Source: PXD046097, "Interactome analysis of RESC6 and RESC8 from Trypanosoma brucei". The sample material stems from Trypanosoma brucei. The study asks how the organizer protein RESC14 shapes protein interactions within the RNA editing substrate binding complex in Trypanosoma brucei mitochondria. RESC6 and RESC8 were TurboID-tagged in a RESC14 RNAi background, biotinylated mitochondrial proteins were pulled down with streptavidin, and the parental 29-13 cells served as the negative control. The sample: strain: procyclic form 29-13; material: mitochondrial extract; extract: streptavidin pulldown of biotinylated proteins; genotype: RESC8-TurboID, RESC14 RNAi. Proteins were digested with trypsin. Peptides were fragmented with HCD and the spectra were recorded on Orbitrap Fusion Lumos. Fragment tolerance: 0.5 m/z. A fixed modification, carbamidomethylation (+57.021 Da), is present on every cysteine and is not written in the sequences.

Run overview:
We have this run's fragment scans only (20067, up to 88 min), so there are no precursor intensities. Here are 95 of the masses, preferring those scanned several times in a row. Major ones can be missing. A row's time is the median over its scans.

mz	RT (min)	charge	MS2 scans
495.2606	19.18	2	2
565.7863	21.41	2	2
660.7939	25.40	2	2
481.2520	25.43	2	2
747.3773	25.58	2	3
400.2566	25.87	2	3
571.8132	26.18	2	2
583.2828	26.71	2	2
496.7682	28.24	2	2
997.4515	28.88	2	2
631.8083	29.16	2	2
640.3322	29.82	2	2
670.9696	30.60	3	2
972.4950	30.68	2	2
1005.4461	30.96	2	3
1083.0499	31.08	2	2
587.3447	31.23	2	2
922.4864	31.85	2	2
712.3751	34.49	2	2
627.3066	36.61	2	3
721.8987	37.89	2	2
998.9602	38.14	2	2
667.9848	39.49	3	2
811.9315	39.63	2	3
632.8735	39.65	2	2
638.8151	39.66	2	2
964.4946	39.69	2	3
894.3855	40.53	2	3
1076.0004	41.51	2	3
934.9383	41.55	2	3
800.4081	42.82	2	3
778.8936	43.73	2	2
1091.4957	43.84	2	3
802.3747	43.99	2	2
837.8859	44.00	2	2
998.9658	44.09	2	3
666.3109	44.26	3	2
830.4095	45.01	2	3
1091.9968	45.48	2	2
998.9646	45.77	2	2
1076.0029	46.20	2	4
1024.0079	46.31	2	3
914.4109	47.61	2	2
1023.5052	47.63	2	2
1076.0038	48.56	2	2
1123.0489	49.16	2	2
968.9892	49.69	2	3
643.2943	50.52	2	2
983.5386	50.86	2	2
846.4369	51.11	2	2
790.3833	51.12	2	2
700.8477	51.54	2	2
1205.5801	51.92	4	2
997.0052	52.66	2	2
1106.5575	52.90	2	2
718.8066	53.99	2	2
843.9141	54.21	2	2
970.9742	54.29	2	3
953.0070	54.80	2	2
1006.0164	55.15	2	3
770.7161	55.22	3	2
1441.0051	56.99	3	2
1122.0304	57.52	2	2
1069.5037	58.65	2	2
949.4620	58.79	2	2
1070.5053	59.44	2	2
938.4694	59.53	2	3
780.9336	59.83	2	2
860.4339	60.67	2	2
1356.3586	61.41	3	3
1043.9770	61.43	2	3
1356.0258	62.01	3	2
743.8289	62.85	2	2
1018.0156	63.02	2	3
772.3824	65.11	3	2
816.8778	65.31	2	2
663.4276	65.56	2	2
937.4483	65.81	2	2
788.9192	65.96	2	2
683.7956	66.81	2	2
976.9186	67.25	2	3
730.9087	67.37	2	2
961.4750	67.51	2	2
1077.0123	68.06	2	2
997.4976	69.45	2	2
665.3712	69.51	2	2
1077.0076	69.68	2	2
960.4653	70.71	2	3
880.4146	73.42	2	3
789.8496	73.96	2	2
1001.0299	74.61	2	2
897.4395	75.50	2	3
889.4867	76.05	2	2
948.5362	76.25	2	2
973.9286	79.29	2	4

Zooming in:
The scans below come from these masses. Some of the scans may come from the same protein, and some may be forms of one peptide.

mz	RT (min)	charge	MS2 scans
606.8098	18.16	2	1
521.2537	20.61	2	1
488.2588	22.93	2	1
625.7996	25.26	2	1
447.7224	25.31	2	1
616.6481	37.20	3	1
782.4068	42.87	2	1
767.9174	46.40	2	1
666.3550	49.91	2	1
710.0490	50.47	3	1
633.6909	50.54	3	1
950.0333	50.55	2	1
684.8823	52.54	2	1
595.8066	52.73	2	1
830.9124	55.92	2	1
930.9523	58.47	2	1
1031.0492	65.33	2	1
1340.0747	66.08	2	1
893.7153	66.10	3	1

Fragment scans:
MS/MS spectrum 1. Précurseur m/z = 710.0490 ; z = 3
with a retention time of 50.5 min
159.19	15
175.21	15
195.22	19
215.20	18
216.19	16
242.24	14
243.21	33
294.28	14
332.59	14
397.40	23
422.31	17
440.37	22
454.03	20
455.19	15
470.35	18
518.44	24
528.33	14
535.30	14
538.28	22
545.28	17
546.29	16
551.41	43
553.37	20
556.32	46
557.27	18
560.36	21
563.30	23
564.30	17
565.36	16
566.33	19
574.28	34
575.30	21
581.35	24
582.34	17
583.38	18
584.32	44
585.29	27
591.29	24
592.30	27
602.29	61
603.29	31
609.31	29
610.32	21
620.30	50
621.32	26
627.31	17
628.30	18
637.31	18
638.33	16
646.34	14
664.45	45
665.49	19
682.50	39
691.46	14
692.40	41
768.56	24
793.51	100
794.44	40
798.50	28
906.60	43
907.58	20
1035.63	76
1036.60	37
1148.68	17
Rank 1: unassigned

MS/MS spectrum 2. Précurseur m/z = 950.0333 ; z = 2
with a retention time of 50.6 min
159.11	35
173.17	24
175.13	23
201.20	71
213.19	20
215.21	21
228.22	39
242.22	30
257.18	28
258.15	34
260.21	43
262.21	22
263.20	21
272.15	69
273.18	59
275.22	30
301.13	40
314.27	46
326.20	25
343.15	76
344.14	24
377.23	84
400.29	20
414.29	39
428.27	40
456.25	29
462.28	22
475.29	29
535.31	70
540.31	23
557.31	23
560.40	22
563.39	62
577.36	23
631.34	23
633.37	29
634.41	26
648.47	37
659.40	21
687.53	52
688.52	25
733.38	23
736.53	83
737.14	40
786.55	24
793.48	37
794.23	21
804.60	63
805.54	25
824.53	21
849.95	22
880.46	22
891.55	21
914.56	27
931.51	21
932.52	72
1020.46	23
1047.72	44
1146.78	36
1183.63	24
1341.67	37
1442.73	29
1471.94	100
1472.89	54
Rank 1: AELNPDLVDKGVSTSILK
Posterior probability: 0.99
Close rivals: none found
Peak identities: 173.17 is a2, 201.20 is b2, 242.22 is y2-18, 260.21 is y2, 314.27 is b3, 400.29 is a4, 428.27 is b4, 648.47 is y6, 736.53 is y14^2 or b7-17, 786.55 is y8-18, 793.48 is y15^2, 804.60 is y8, 805.54 is y8+i, 824.53 is a8, 914.56 is y17^2 or y9-18, 932.52 is y9, 1047.72 is y10, 1146.78 is y11, 1471.94 is y14, 1472.89 is y14+i

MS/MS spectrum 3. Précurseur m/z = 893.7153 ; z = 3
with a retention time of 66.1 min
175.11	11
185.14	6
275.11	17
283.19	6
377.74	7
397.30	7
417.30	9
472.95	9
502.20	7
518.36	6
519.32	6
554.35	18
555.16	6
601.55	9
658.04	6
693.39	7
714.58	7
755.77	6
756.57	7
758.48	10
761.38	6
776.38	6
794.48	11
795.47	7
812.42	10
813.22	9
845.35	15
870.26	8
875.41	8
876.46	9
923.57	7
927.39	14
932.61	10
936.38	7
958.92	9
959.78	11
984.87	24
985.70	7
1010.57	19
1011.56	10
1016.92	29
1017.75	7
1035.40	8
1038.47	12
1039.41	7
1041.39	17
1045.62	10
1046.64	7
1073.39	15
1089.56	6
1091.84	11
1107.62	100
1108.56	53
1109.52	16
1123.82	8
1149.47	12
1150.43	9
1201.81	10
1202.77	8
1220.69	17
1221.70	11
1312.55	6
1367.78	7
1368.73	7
Rank 1: NCPEDCCVNYFLPSETFELER
Posterior probability: 0.99
Close rivals: none found
Peak identities: 175.11 is y1, 275.11 is b2, 417.30 is y3, 554.35 is y9^2, 693.39 is y5, 794.48 is y6, 795.47 is y6+i, 923.57 is y7, 936.38 is b7, 984.87 is b16-18^2, 1010.57 is y8, 1011.56 is y8+i, 1035.40 is b8, 1089.56 is y9-18, 1107.62 is y9, 1108.56 is y9+i, 1149.47 is b9, 1150.43 is b9+i, 1220.69 is y10, 1221.70 is y10+i, 1312.55 is b10, 1367.78 is y11, 1368.73 is y11+i

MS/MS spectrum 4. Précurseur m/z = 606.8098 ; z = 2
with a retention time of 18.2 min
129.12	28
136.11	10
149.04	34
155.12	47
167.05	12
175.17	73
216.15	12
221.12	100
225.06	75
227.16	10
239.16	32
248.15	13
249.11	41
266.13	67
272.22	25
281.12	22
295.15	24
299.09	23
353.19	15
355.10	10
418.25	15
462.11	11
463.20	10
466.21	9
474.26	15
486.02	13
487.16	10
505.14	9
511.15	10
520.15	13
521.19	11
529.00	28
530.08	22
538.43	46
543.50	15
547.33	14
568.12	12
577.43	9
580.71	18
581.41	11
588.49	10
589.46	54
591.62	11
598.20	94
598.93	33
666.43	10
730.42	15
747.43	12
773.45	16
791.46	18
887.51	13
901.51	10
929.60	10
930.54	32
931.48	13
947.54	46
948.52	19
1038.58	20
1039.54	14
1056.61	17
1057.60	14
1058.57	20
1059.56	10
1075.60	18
Rank 1: HQSIAEESRR
Posterior probability: 0.99
Close rivals: none found
Peak identities: 175.17 is y1, 248.15 is b2-18, 249.11 is b2-17, 266.13 is b2, 353.19 is b3, 418.25 is y3, 466.21 is b4, 474.26 is y8^2, 538.43 is y9^2, 547.33 is y4, 598.20 is p-18^2, 666.43 is b6, 730.42 is y6-17, 747.43 is y6, 947.54 is y8, 948.52 is y8+i, 1038.58 is b9, 1039.54 is b9+i, 1058.57 is y9-17, 1059.56 is y9-17+i, 1075.60 is y9

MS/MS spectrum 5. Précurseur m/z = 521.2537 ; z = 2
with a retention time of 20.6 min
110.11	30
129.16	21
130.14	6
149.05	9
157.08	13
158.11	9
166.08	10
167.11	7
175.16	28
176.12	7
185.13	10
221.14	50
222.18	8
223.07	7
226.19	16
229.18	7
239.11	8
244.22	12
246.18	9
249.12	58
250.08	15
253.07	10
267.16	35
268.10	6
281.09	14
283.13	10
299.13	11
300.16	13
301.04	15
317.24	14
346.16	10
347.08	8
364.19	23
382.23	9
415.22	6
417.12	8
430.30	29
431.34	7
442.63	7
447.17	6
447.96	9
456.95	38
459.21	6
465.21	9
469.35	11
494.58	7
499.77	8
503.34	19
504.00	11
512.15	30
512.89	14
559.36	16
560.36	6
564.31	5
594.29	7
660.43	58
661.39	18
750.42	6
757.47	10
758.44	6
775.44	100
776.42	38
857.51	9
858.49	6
Rank 1: EHDTELAAR
Posterior probability: 0.99
Close rivals: none found
Peak identities: 110.11 is imm(H), 157.08 is y1-18, 175.16 is y1, 229.18 is y2-17, 239.11 is a2, 246.18 is y2, 249.12 is b2-18, 267.16 is b2, 299.13 is y3-18, 300.16 is y3-17, 317.24 is y3, 364.19 is b3-18, 382.23 is b3, 430.30 is y4, 431.34 is y4+i, 456.95 is y8^2, 465.21 is b4-18, 512.15 is p-18^2, 559.36 is y5, 560.36 is y5+i, 594.29 is b5-18, 660.43 is y6, 661.39 is y6+i, 757.47 is y7-18, 775.44 is y7, 776.42 is y7+i

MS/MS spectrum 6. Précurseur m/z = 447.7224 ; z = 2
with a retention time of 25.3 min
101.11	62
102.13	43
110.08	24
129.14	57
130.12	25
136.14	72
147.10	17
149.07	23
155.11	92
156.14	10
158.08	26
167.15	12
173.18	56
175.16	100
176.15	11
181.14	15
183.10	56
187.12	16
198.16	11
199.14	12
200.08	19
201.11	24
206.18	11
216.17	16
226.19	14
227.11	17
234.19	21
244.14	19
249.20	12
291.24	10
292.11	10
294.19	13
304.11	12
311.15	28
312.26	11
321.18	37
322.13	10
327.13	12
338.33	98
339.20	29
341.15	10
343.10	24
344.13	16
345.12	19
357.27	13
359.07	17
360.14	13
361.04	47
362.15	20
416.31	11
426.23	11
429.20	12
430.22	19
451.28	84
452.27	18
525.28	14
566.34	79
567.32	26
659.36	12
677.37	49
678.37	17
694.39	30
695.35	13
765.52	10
Rank 1: EAQDLYR
Posterior probability: 0.99
Close rivals: none found
Peak identities: 136.14 is imm(Y), 158.08 is y1-17, 173.18 is a2, 175.16 is y1, 183.10 is b2-18, 201.11 is b2, 311.15 is b3-18, 338.33 is y2, 426.23 is b4-18, 451.28 is y3, 452.27 is y3+i, 566.34 is y4, 567.32 is y4+i, 694.39 is y5, 695.35 is y5+i, 765.52 is y6

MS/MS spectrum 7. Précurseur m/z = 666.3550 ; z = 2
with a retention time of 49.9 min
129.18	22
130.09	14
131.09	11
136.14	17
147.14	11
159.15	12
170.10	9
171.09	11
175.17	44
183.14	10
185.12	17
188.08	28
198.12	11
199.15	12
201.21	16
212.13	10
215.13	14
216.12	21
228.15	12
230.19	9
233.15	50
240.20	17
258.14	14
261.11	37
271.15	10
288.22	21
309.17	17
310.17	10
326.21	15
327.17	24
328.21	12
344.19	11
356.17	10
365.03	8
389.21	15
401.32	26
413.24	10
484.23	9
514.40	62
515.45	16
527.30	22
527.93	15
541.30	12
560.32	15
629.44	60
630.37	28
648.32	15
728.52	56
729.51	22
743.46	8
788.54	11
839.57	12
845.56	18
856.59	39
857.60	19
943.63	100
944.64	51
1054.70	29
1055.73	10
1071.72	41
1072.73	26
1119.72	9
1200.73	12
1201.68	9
Rank 1: MEQSQVDLLIR
Posterior probability: 0.99
Close rivals: none found
Peak identities: 175.17 is y1, 233.15 is a2, 261.11 is b2, 288.22 is y2, 365.03 is y6^2, 389.21 is b3, 401.32 is y3, 514.40 is y4, 515.45 is y4+i, 629.44 is y5, 630.37 is y5+i, 728.52 is y6, 729.51 is y6+i, 839.57 is y7-17, 856.59 is y7, 857.60 is y7+i, 943.63 is y8, 944.64 is y8+i, 1071.72 is y9, 1072.73 is y9+i, 1200.73 is y10, 1201.68 is y10+i

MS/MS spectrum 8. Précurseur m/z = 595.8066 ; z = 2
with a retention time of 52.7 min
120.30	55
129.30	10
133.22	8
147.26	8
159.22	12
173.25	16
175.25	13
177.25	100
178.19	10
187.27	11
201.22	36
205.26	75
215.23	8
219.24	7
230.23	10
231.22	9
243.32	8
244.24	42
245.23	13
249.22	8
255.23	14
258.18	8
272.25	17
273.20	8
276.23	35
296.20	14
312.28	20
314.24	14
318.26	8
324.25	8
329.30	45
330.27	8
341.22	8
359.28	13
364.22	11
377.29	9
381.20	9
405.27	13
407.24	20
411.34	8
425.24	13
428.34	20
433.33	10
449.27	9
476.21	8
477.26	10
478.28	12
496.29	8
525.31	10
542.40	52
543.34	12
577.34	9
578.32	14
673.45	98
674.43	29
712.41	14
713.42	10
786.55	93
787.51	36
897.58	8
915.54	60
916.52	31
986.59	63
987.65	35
Rank 1: GFAELMNVGPR
Posterior probability: 0.99
Close rivals: none found
Peak identities: 120.30 is imm(F), 175.25 is y1, 177.25 is a2, 187.27 is b2-18, 205.26 is b2, 255.23 is y2-17, 258.18 is b3-18, 272.25 is y2, 276.23 is b3, 312.28 is y3-17, 329.30 is y3, 377.29 is a4, 405.27 is b4, 411.34 is y4-17, 428.34 is y4, 542.40 is y5, 543.34 is y5+i, 673.45 is y6, 674.43 is y6+i, 786.55 is y7, 787.51 is y7+i, 897.58 is y8-18, 915.54 is y8, 916.52 is y8+i, 986.59 is y9, 987.65 is y9+i

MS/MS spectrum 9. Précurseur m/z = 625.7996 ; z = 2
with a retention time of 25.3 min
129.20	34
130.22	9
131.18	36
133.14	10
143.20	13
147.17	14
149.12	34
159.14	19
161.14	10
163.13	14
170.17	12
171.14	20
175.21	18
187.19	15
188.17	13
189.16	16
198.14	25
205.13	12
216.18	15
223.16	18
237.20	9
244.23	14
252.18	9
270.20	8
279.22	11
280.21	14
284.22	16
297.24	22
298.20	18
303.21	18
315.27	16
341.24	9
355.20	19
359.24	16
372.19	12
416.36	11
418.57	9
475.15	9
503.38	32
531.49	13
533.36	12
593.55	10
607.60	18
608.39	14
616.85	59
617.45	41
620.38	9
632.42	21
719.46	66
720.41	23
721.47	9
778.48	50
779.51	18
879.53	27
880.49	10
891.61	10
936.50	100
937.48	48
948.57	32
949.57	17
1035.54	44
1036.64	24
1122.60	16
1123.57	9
Rank 1: QSVGCSESLGAR
Posterior probability: 0.99
Close rivals: none found
Peak identities: 175.21 is y1, 198.14 is b2-18, 216.18 is b2, 297.24 is b3-18, 303.21 is y3, 315.27 is b3, 355.20 is b4-17, 372.19 is b4, 416.36 is y4, 503.38 is y5, 616.85 is p-18^2, 632.42 is y6, 719.46 is y7, 720.41 is y7+i, 879.53 is y8, 880.49 is y8+i, 936.50 is y9, 937.48 is y9+i, 948.57 is b9, 949.57 is b9+i, 1035.54 is y10, 1036.64 is y10+i, 1122.60 is y11, 1123.57 is y11+i

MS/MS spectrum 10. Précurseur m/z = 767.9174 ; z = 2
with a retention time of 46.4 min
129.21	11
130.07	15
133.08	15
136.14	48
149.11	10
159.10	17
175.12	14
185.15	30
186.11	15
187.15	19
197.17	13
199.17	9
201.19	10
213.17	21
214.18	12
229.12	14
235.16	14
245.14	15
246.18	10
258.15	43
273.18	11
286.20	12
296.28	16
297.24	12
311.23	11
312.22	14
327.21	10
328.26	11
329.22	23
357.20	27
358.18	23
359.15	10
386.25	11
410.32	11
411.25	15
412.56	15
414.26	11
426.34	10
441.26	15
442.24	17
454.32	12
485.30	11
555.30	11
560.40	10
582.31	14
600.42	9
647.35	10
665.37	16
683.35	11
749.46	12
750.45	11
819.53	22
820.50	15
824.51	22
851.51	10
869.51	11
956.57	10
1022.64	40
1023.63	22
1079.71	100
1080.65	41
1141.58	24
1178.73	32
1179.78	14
Rank 1: AGEVVGPTPLEVGGPR
Posterior probability: 0.99
Close rivals: none found
Peak identities: 129.21 is b2, 175.12 is y1, 258.15 is b3, 311.23 is y3-18, 312.22 is y3-17, 329.22 is y3, 357.20 is b4, 386.25 is y4, 485.30 is y5, 582.31 is a7, 824.51 is y8, 1022.64 is y10, 1023.63 is y10+i, 1079.71 is y11, 1080.65 is y11+i, 1178.73 is y12, 1179.78 is y12+i

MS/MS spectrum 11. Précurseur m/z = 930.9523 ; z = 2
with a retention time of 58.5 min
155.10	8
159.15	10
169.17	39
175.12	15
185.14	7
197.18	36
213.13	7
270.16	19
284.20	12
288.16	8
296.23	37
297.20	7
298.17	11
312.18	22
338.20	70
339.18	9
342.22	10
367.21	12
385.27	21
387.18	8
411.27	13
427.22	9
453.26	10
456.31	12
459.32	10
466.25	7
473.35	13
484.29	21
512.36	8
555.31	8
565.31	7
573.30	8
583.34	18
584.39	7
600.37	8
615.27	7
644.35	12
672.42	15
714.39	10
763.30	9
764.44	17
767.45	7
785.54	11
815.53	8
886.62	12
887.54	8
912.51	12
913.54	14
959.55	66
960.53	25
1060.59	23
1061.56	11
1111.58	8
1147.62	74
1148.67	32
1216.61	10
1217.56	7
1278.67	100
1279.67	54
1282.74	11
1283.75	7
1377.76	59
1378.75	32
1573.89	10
Rank 1: ATDPVVMSTPVYFDYR
Posterior probability: 0.99
Close rivals: none found
Peak identities: 155.10 is b2-18, 175.12 is y1, 270.16 is b3-18, 288.16 is b3, 338.20 is y2, 367.21 is b4-18, 385.27 is b4, 453.26 is y3, 456.31 is a5, 466.25 is b5-18, 484.29 is b5, 555.31 is a6, 583.34 is b6, 584.39 is b6+i, 600.37 is y4, 714.39 is b7, 763.30 is y5, 886.62 is y15-18^2, 959.55 is y7, 960.53 is y7+i, 1060.59 is y8, 1061.56 is y8+i, 1147.62 is y9, 1148.67 is y9+i, 1278.67 is y10, 1279.67 is y10+i, 1377.76 is y11, 1378.75 is y11+i, 1573.89 is y13

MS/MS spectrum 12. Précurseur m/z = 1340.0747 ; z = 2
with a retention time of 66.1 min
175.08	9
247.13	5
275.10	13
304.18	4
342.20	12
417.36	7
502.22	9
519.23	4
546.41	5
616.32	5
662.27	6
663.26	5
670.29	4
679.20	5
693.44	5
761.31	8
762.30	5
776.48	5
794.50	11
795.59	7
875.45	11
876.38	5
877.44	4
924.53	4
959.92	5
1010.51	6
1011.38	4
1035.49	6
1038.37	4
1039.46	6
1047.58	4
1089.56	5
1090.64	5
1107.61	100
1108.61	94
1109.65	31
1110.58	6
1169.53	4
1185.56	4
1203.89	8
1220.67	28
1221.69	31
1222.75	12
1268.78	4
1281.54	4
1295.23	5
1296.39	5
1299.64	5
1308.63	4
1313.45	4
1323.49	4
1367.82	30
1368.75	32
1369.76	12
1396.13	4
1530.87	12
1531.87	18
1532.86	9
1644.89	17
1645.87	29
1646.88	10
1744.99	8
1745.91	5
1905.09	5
Same neutral mass as scan 3, at another charge and at about the same time. The peaks in common include scan 3's y1, y3, y5, y6, y8, y9, y10 and y11.
Rank 1: NCPEDCCVNYFLPSETFELER
Posterior probability: 0.99
Close rivals: none found
Peak identities: 175.08 is y1, 247.13 is a2, 275.10 is b2, 304.18 is y2, 417.36 is y3, 546.41 is y4, 616.32 is b5, 693.44 is y5, 776.48 is y6-18, 794.50 is y6, 1010.51 is y8, 1011.38 is y8+i, 1035.49 is b8, 1089.56 is y9-18, 1107.61 is y9, 1220.67 is y10, 1367.82 is y11, 1368.75 is y11+i, 1530.87 is y12, 1644.89 is y13

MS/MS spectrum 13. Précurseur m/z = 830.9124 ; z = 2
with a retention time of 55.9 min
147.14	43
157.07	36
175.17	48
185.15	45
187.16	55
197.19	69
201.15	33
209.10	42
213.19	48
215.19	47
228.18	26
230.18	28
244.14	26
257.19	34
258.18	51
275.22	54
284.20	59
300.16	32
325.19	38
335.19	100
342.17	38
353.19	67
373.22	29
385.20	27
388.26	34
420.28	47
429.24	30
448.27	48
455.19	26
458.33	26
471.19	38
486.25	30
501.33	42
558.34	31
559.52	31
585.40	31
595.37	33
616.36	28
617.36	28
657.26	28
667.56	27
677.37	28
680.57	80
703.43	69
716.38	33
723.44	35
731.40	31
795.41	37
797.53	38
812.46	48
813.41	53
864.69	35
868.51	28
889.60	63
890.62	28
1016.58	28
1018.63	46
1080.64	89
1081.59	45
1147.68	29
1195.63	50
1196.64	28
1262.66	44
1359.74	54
Rank 1: LTSPDEEWSDLIQK
Posterior probability: 0.99
Close rivals: none found
Peak identities: 147.14 is y1, 187.16 is a2, 197.19 is b2-18, 215.19 is b2, 257.19 is y2-18, 275.22 is y2, 284.20 is b3-18, 388.26 is y3, 501.33 is y4, 616.36 is y5, 680.57 is y11^2, 703.43 is y6, 889.60 is y7, 890.62 is y7+i, 1018.63 is y8, 1147.68 is y9, 1262.66 is y10, 1359.74 is y11

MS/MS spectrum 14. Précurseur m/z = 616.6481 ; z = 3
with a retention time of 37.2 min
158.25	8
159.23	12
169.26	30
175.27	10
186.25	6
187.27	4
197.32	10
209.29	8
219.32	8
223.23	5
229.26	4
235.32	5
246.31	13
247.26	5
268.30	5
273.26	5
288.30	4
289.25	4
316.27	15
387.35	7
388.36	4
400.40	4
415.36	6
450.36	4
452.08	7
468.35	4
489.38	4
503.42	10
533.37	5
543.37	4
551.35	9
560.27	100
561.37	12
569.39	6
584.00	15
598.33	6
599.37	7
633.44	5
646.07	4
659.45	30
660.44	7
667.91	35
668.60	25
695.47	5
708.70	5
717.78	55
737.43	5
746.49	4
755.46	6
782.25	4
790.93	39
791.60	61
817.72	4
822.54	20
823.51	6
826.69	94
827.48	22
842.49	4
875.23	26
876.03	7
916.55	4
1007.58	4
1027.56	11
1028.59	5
Rank 1: VPAFVTDSEREQTVGGR
Posterior probability: 0.99
Close rivals: none found
Peak identities: 169.26 is a2, 175.27 is y1, 197.32 is b2, 268.30 is b3, 415.36 is b4, 489.38 is y5, 560.27 is y10^2, 584.00 is y16^3, 599.37 is y6-18, 667.91 is y12^2, 717.78 is y13^2, 746.49 is y7, 790.93 is y14^2, 826.69 is y15^2, 875.23 is y16^2

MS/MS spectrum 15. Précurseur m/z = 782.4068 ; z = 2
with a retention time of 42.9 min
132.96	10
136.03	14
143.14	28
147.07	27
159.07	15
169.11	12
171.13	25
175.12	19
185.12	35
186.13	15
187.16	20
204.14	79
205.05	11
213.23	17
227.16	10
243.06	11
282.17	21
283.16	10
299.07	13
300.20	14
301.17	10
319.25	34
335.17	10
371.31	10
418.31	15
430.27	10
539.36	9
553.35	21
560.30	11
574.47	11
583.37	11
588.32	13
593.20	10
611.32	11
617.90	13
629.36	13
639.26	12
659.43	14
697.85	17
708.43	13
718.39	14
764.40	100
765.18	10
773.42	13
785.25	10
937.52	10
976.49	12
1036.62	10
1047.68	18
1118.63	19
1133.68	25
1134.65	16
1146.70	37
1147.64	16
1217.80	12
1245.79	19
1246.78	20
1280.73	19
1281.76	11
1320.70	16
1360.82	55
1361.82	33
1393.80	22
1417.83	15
Rank 1: AVLDEYREAVVDGK
Posterior probability: 0.99
Close rivals: none found
Peak identities: 136.03 is imm(Y), 143.14 is a2, 147.07 is y1, 171.13 is b2, 187.16 is y2-17, 204.14 is y2, 319.25 is y3, 371.31 is a4, 418.31 is y4, 583.37 is y10^2, 588.32 is y6, 773.42 is p-18^2, 976.49 is b8, 1036.62 is y9, 1047.68 is b9, 1146.70 is b10, 1217.80 is a11, 1245.79 is b11, 1280.73 is y11, 1281.76 is y11+i, 1360.82 is b12, 1361.82 is b12+i, 1393.80 is y12, 1417.83 is b13

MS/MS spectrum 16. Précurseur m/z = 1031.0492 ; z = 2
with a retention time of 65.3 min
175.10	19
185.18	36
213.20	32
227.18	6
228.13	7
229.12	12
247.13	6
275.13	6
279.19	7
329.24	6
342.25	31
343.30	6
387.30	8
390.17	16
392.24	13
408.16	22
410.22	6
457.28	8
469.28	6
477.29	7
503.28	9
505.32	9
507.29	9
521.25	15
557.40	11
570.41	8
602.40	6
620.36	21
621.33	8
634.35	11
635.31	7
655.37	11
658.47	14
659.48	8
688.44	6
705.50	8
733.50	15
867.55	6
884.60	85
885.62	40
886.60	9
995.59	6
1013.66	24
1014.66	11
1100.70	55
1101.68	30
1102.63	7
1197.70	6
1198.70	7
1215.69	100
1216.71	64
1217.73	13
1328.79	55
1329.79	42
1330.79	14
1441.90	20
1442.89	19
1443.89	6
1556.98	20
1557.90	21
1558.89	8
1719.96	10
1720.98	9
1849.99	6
Rank 1: LVEYDLIDSEPETGLLVR
Posterior probability: 0.99
Close rivals: none found
Peak identities: 175.10 is y1, 185.18 is a2, 213.20 is b2, 342.25 is b3, 387.30 is y3, 477.29 is a4, 505.32 is b4, 507.29 is y9^2, 557.40 is y5, 602.40 is b5-18, 620.36 is b5, 621.33 is b5+i, 658.47 is y6, 659.48 is y6+i, 705.50 is a6, 733.50 is b6, 867.55 is y8-17, 884.60 is y8, 885.62 is y8+i, 995.59 is y9-18, 1013.66 is y9, 1014.66 is y9+i, 1100.70 is y10, 1101.68 is y10+i, 1197.70 is y11-18, 1198.70 is y11-17, 1215.69 is y11, 1216.71 is y11+i, 1328.79 is y12, 1329.79 is y12+i, 1441.90 is y13, 1442.89 is y13+i, 1556.98 is y14, 1557.90 is y14+i, 1719.96 is y15, 1720.98 is y15+i

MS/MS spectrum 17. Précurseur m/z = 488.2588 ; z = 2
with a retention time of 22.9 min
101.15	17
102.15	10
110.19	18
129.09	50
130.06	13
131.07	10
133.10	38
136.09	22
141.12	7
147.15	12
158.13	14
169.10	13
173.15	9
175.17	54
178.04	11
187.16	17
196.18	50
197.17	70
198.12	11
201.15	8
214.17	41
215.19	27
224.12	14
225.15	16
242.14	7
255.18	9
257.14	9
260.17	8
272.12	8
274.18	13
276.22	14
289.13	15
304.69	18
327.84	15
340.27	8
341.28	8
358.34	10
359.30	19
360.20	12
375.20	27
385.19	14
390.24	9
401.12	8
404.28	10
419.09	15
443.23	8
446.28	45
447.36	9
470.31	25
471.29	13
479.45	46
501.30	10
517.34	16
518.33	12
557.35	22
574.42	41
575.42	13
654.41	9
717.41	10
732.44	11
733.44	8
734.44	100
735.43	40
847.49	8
Rank 1: QICQATVR
Posterior probability: 0.99
Close rivals: none found
Peak identities: 101.15 is a1, 158.13 is y1-17, 175.17 is y1, 214.17 is a2, 225.15 is b2-17, 242.14 is b2, 274.18 is y2, 375.20 is y3, 385.19 is b3-17, 446.28 is y4, 447.36 is y4+i, 479.45 is p-18^2, 557.35 is y5-17, 574.42 is y5, 575.42 is y5+i, 717.41 is y6-17, 734.44 is y6, 735.43 is y6+i, 847.49 is y7

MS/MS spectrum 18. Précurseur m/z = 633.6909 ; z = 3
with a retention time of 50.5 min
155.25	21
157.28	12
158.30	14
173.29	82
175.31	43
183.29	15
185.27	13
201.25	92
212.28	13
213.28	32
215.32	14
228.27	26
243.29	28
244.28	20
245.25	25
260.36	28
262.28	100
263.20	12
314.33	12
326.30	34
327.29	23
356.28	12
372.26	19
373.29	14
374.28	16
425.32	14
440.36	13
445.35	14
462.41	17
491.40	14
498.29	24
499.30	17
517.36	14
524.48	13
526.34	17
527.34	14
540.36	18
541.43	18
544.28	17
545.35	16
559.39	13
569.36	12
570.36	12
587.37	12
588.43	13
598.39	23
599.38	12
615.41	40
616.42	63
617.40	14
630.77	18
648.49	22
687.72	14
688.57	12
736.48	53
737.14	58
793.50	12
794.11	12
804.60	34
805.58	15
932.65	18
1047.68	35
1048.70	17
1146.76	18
Same neutral mass as scan 2, in a different charge state and at about the same time. Recurring here: that scan's b3, y2, y6, y8, y9, y10, y11 and y15^2.
Rank 1: AELNPDLVDKGVSTSILK
Posterior probability: 0.99
Close rivals: none found
Peak identities: 173.29 is a2, 201.25 is b2, 243.29 is y2-17, 260.36 is y2, 314.33 is b3, 374.28 is y7^2, 524.48 is y10^2, 630.77 is y12^2, 648.49 is y6, 736.48 is y14^2, 793.50 is y15^2, 804.60 is y8, 805.58 is y8+i, 932.65 is y9, 1047.68 is y10, 1048.70 is y10+i, 1146.76 is y11

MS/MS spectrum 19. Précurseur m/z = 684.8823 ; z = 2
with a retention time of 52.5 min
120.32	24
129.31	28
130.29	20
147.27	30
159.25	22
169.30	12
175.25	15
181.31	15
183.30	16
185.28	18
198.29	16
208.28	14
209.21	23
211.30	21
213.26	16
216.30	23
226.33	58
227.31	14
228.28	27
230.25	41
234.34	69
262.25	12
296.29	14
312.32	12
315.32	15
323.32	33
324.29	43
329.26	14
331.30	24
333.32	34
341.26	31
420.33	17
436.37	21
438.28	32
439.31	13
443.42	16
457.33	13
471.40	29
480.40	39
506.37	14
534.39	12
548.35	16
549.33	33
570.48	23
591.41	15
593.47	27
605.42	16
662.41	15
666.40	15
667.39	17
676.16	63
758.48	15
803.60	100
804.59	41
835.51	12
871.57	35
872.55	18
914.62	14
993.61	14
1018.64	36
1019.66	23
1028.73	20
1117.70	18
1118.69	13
Rank 1: QPDPQPLLFVSK
Posterior probability: 0.99
Close rivals: none found
Peak identities: 120.32 is imm(F), 147.27 is y1, 198.29 is a2, 208.28 is b2-18, 209.21 is b2-17, 226.33 is b2, 234.34 is y2, 315.32 is y3-18, 323.32 is b3-18, 324.29 is b3-17, 333.32 is y3, 341.26 is b3, 420.33 is b4-18, 438.28 is b4, 439.31 is b4+i, 480.40 is y4, 548.35 is b5-18, 549.33 is b5-17, 593.47 is y5, 676.16 is p-18^2, 758.48 is b7-18, 803.60 is y7, 804.59 is y7+i, 871.57 is b8-18, 914.62 is y8-17, 1018.64 is b9-18, 1028.73 is y9, 1117.70 is b10-18

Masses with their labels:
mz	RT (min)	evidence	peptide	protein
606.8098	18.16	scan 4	HQSIAEESRR	Uncharacterized protein (Q38BU1)
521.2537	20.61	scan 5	EHDTELAAR	Dynein intermediate chain, putative (Q385R8)
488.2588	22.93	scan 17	QICQATVR	Dynein intermediate chain, putative (Q385R8)
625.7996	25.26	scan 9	QSVGCSESLGAR	Uncharacterized protein (Q387C3)
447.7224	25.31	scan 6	EAQDLYR	Letm1 RBD domain-containing protein (Q38CI8)
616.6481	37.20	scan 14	VPAFVTDSEREQTVGGR	Uncharacterized protein (Q387C3)
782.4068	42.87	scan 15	AVLDEYREAVVDGK	Uncharacterized protein (Q38BU1)
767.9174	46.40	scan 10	AGEVVGPTPLEVGGPR	1F7.250
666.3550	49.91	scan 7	MEQSQVDLLIR	Tb06.26G9.690
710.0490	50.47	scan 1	unknown	-
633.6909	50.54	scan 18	AELNPDLVDKGVSTSILK	Dynein intermediate chain, putative (Q385R8)
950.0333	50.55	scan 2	AELNPDLVDKGVSTSILK	Dynein intermediate chain, putative (Q385R8)
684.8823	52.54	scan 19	QPDPQPLLFVSK	Tb06.26G9.690
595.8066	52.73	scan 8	GFAELMNVGPR	Uncharacterized protein (Q387C3)
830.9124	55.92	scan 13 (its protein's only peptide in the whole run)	LTSPDEEWSDLIQK	Uncharacterized protein (Q38FM9) (rests on one peptide)
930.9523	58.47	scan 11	ATDPVVMSTPVYFDYR	Dynein intermediate chain, putative (Q385R8)
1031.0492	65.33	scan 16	LVEYDLIDSEPETGLLVR	Tb03.30P12.250
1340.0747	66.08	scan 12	NCPEDCCVNYFLPSETFELER	Uncharacterized protein (Q387C3)
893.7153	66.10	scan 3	NCPEDCCVNYFLPSETFELER	Uncharacterized protein (Q387C3)

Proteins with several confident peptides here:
- Scans 2, 5, 11, 17 and 18: 4 peptides of Dynein intermediate chain, putative (Tb11.02.2640, Q385R8). These scans cover residues 40-55, 99-125 and 376-383 of its 655 residues.
- Scans 3, 8, 9, 12 and 14: 4 peptides of Uncharacterized protein (Tb11.47.0020, Q387C3). These scans cover residues 90-101, 165-181 and 347-378 of its 398 residues.
- Scans 4 and 15: 2 peptides of Uncharacterized protein (Tb10.70.4500, Q38BU1). These scans cover residues 37-46 and 109-122 of its 135 residues.
- Scans 7 and 19: 2 peptides of Translocon-associated protein subunit beta (Tb06.26G9.690, Q587B6). These scans cover residues 21-32 and 187-197 of its 203 residues.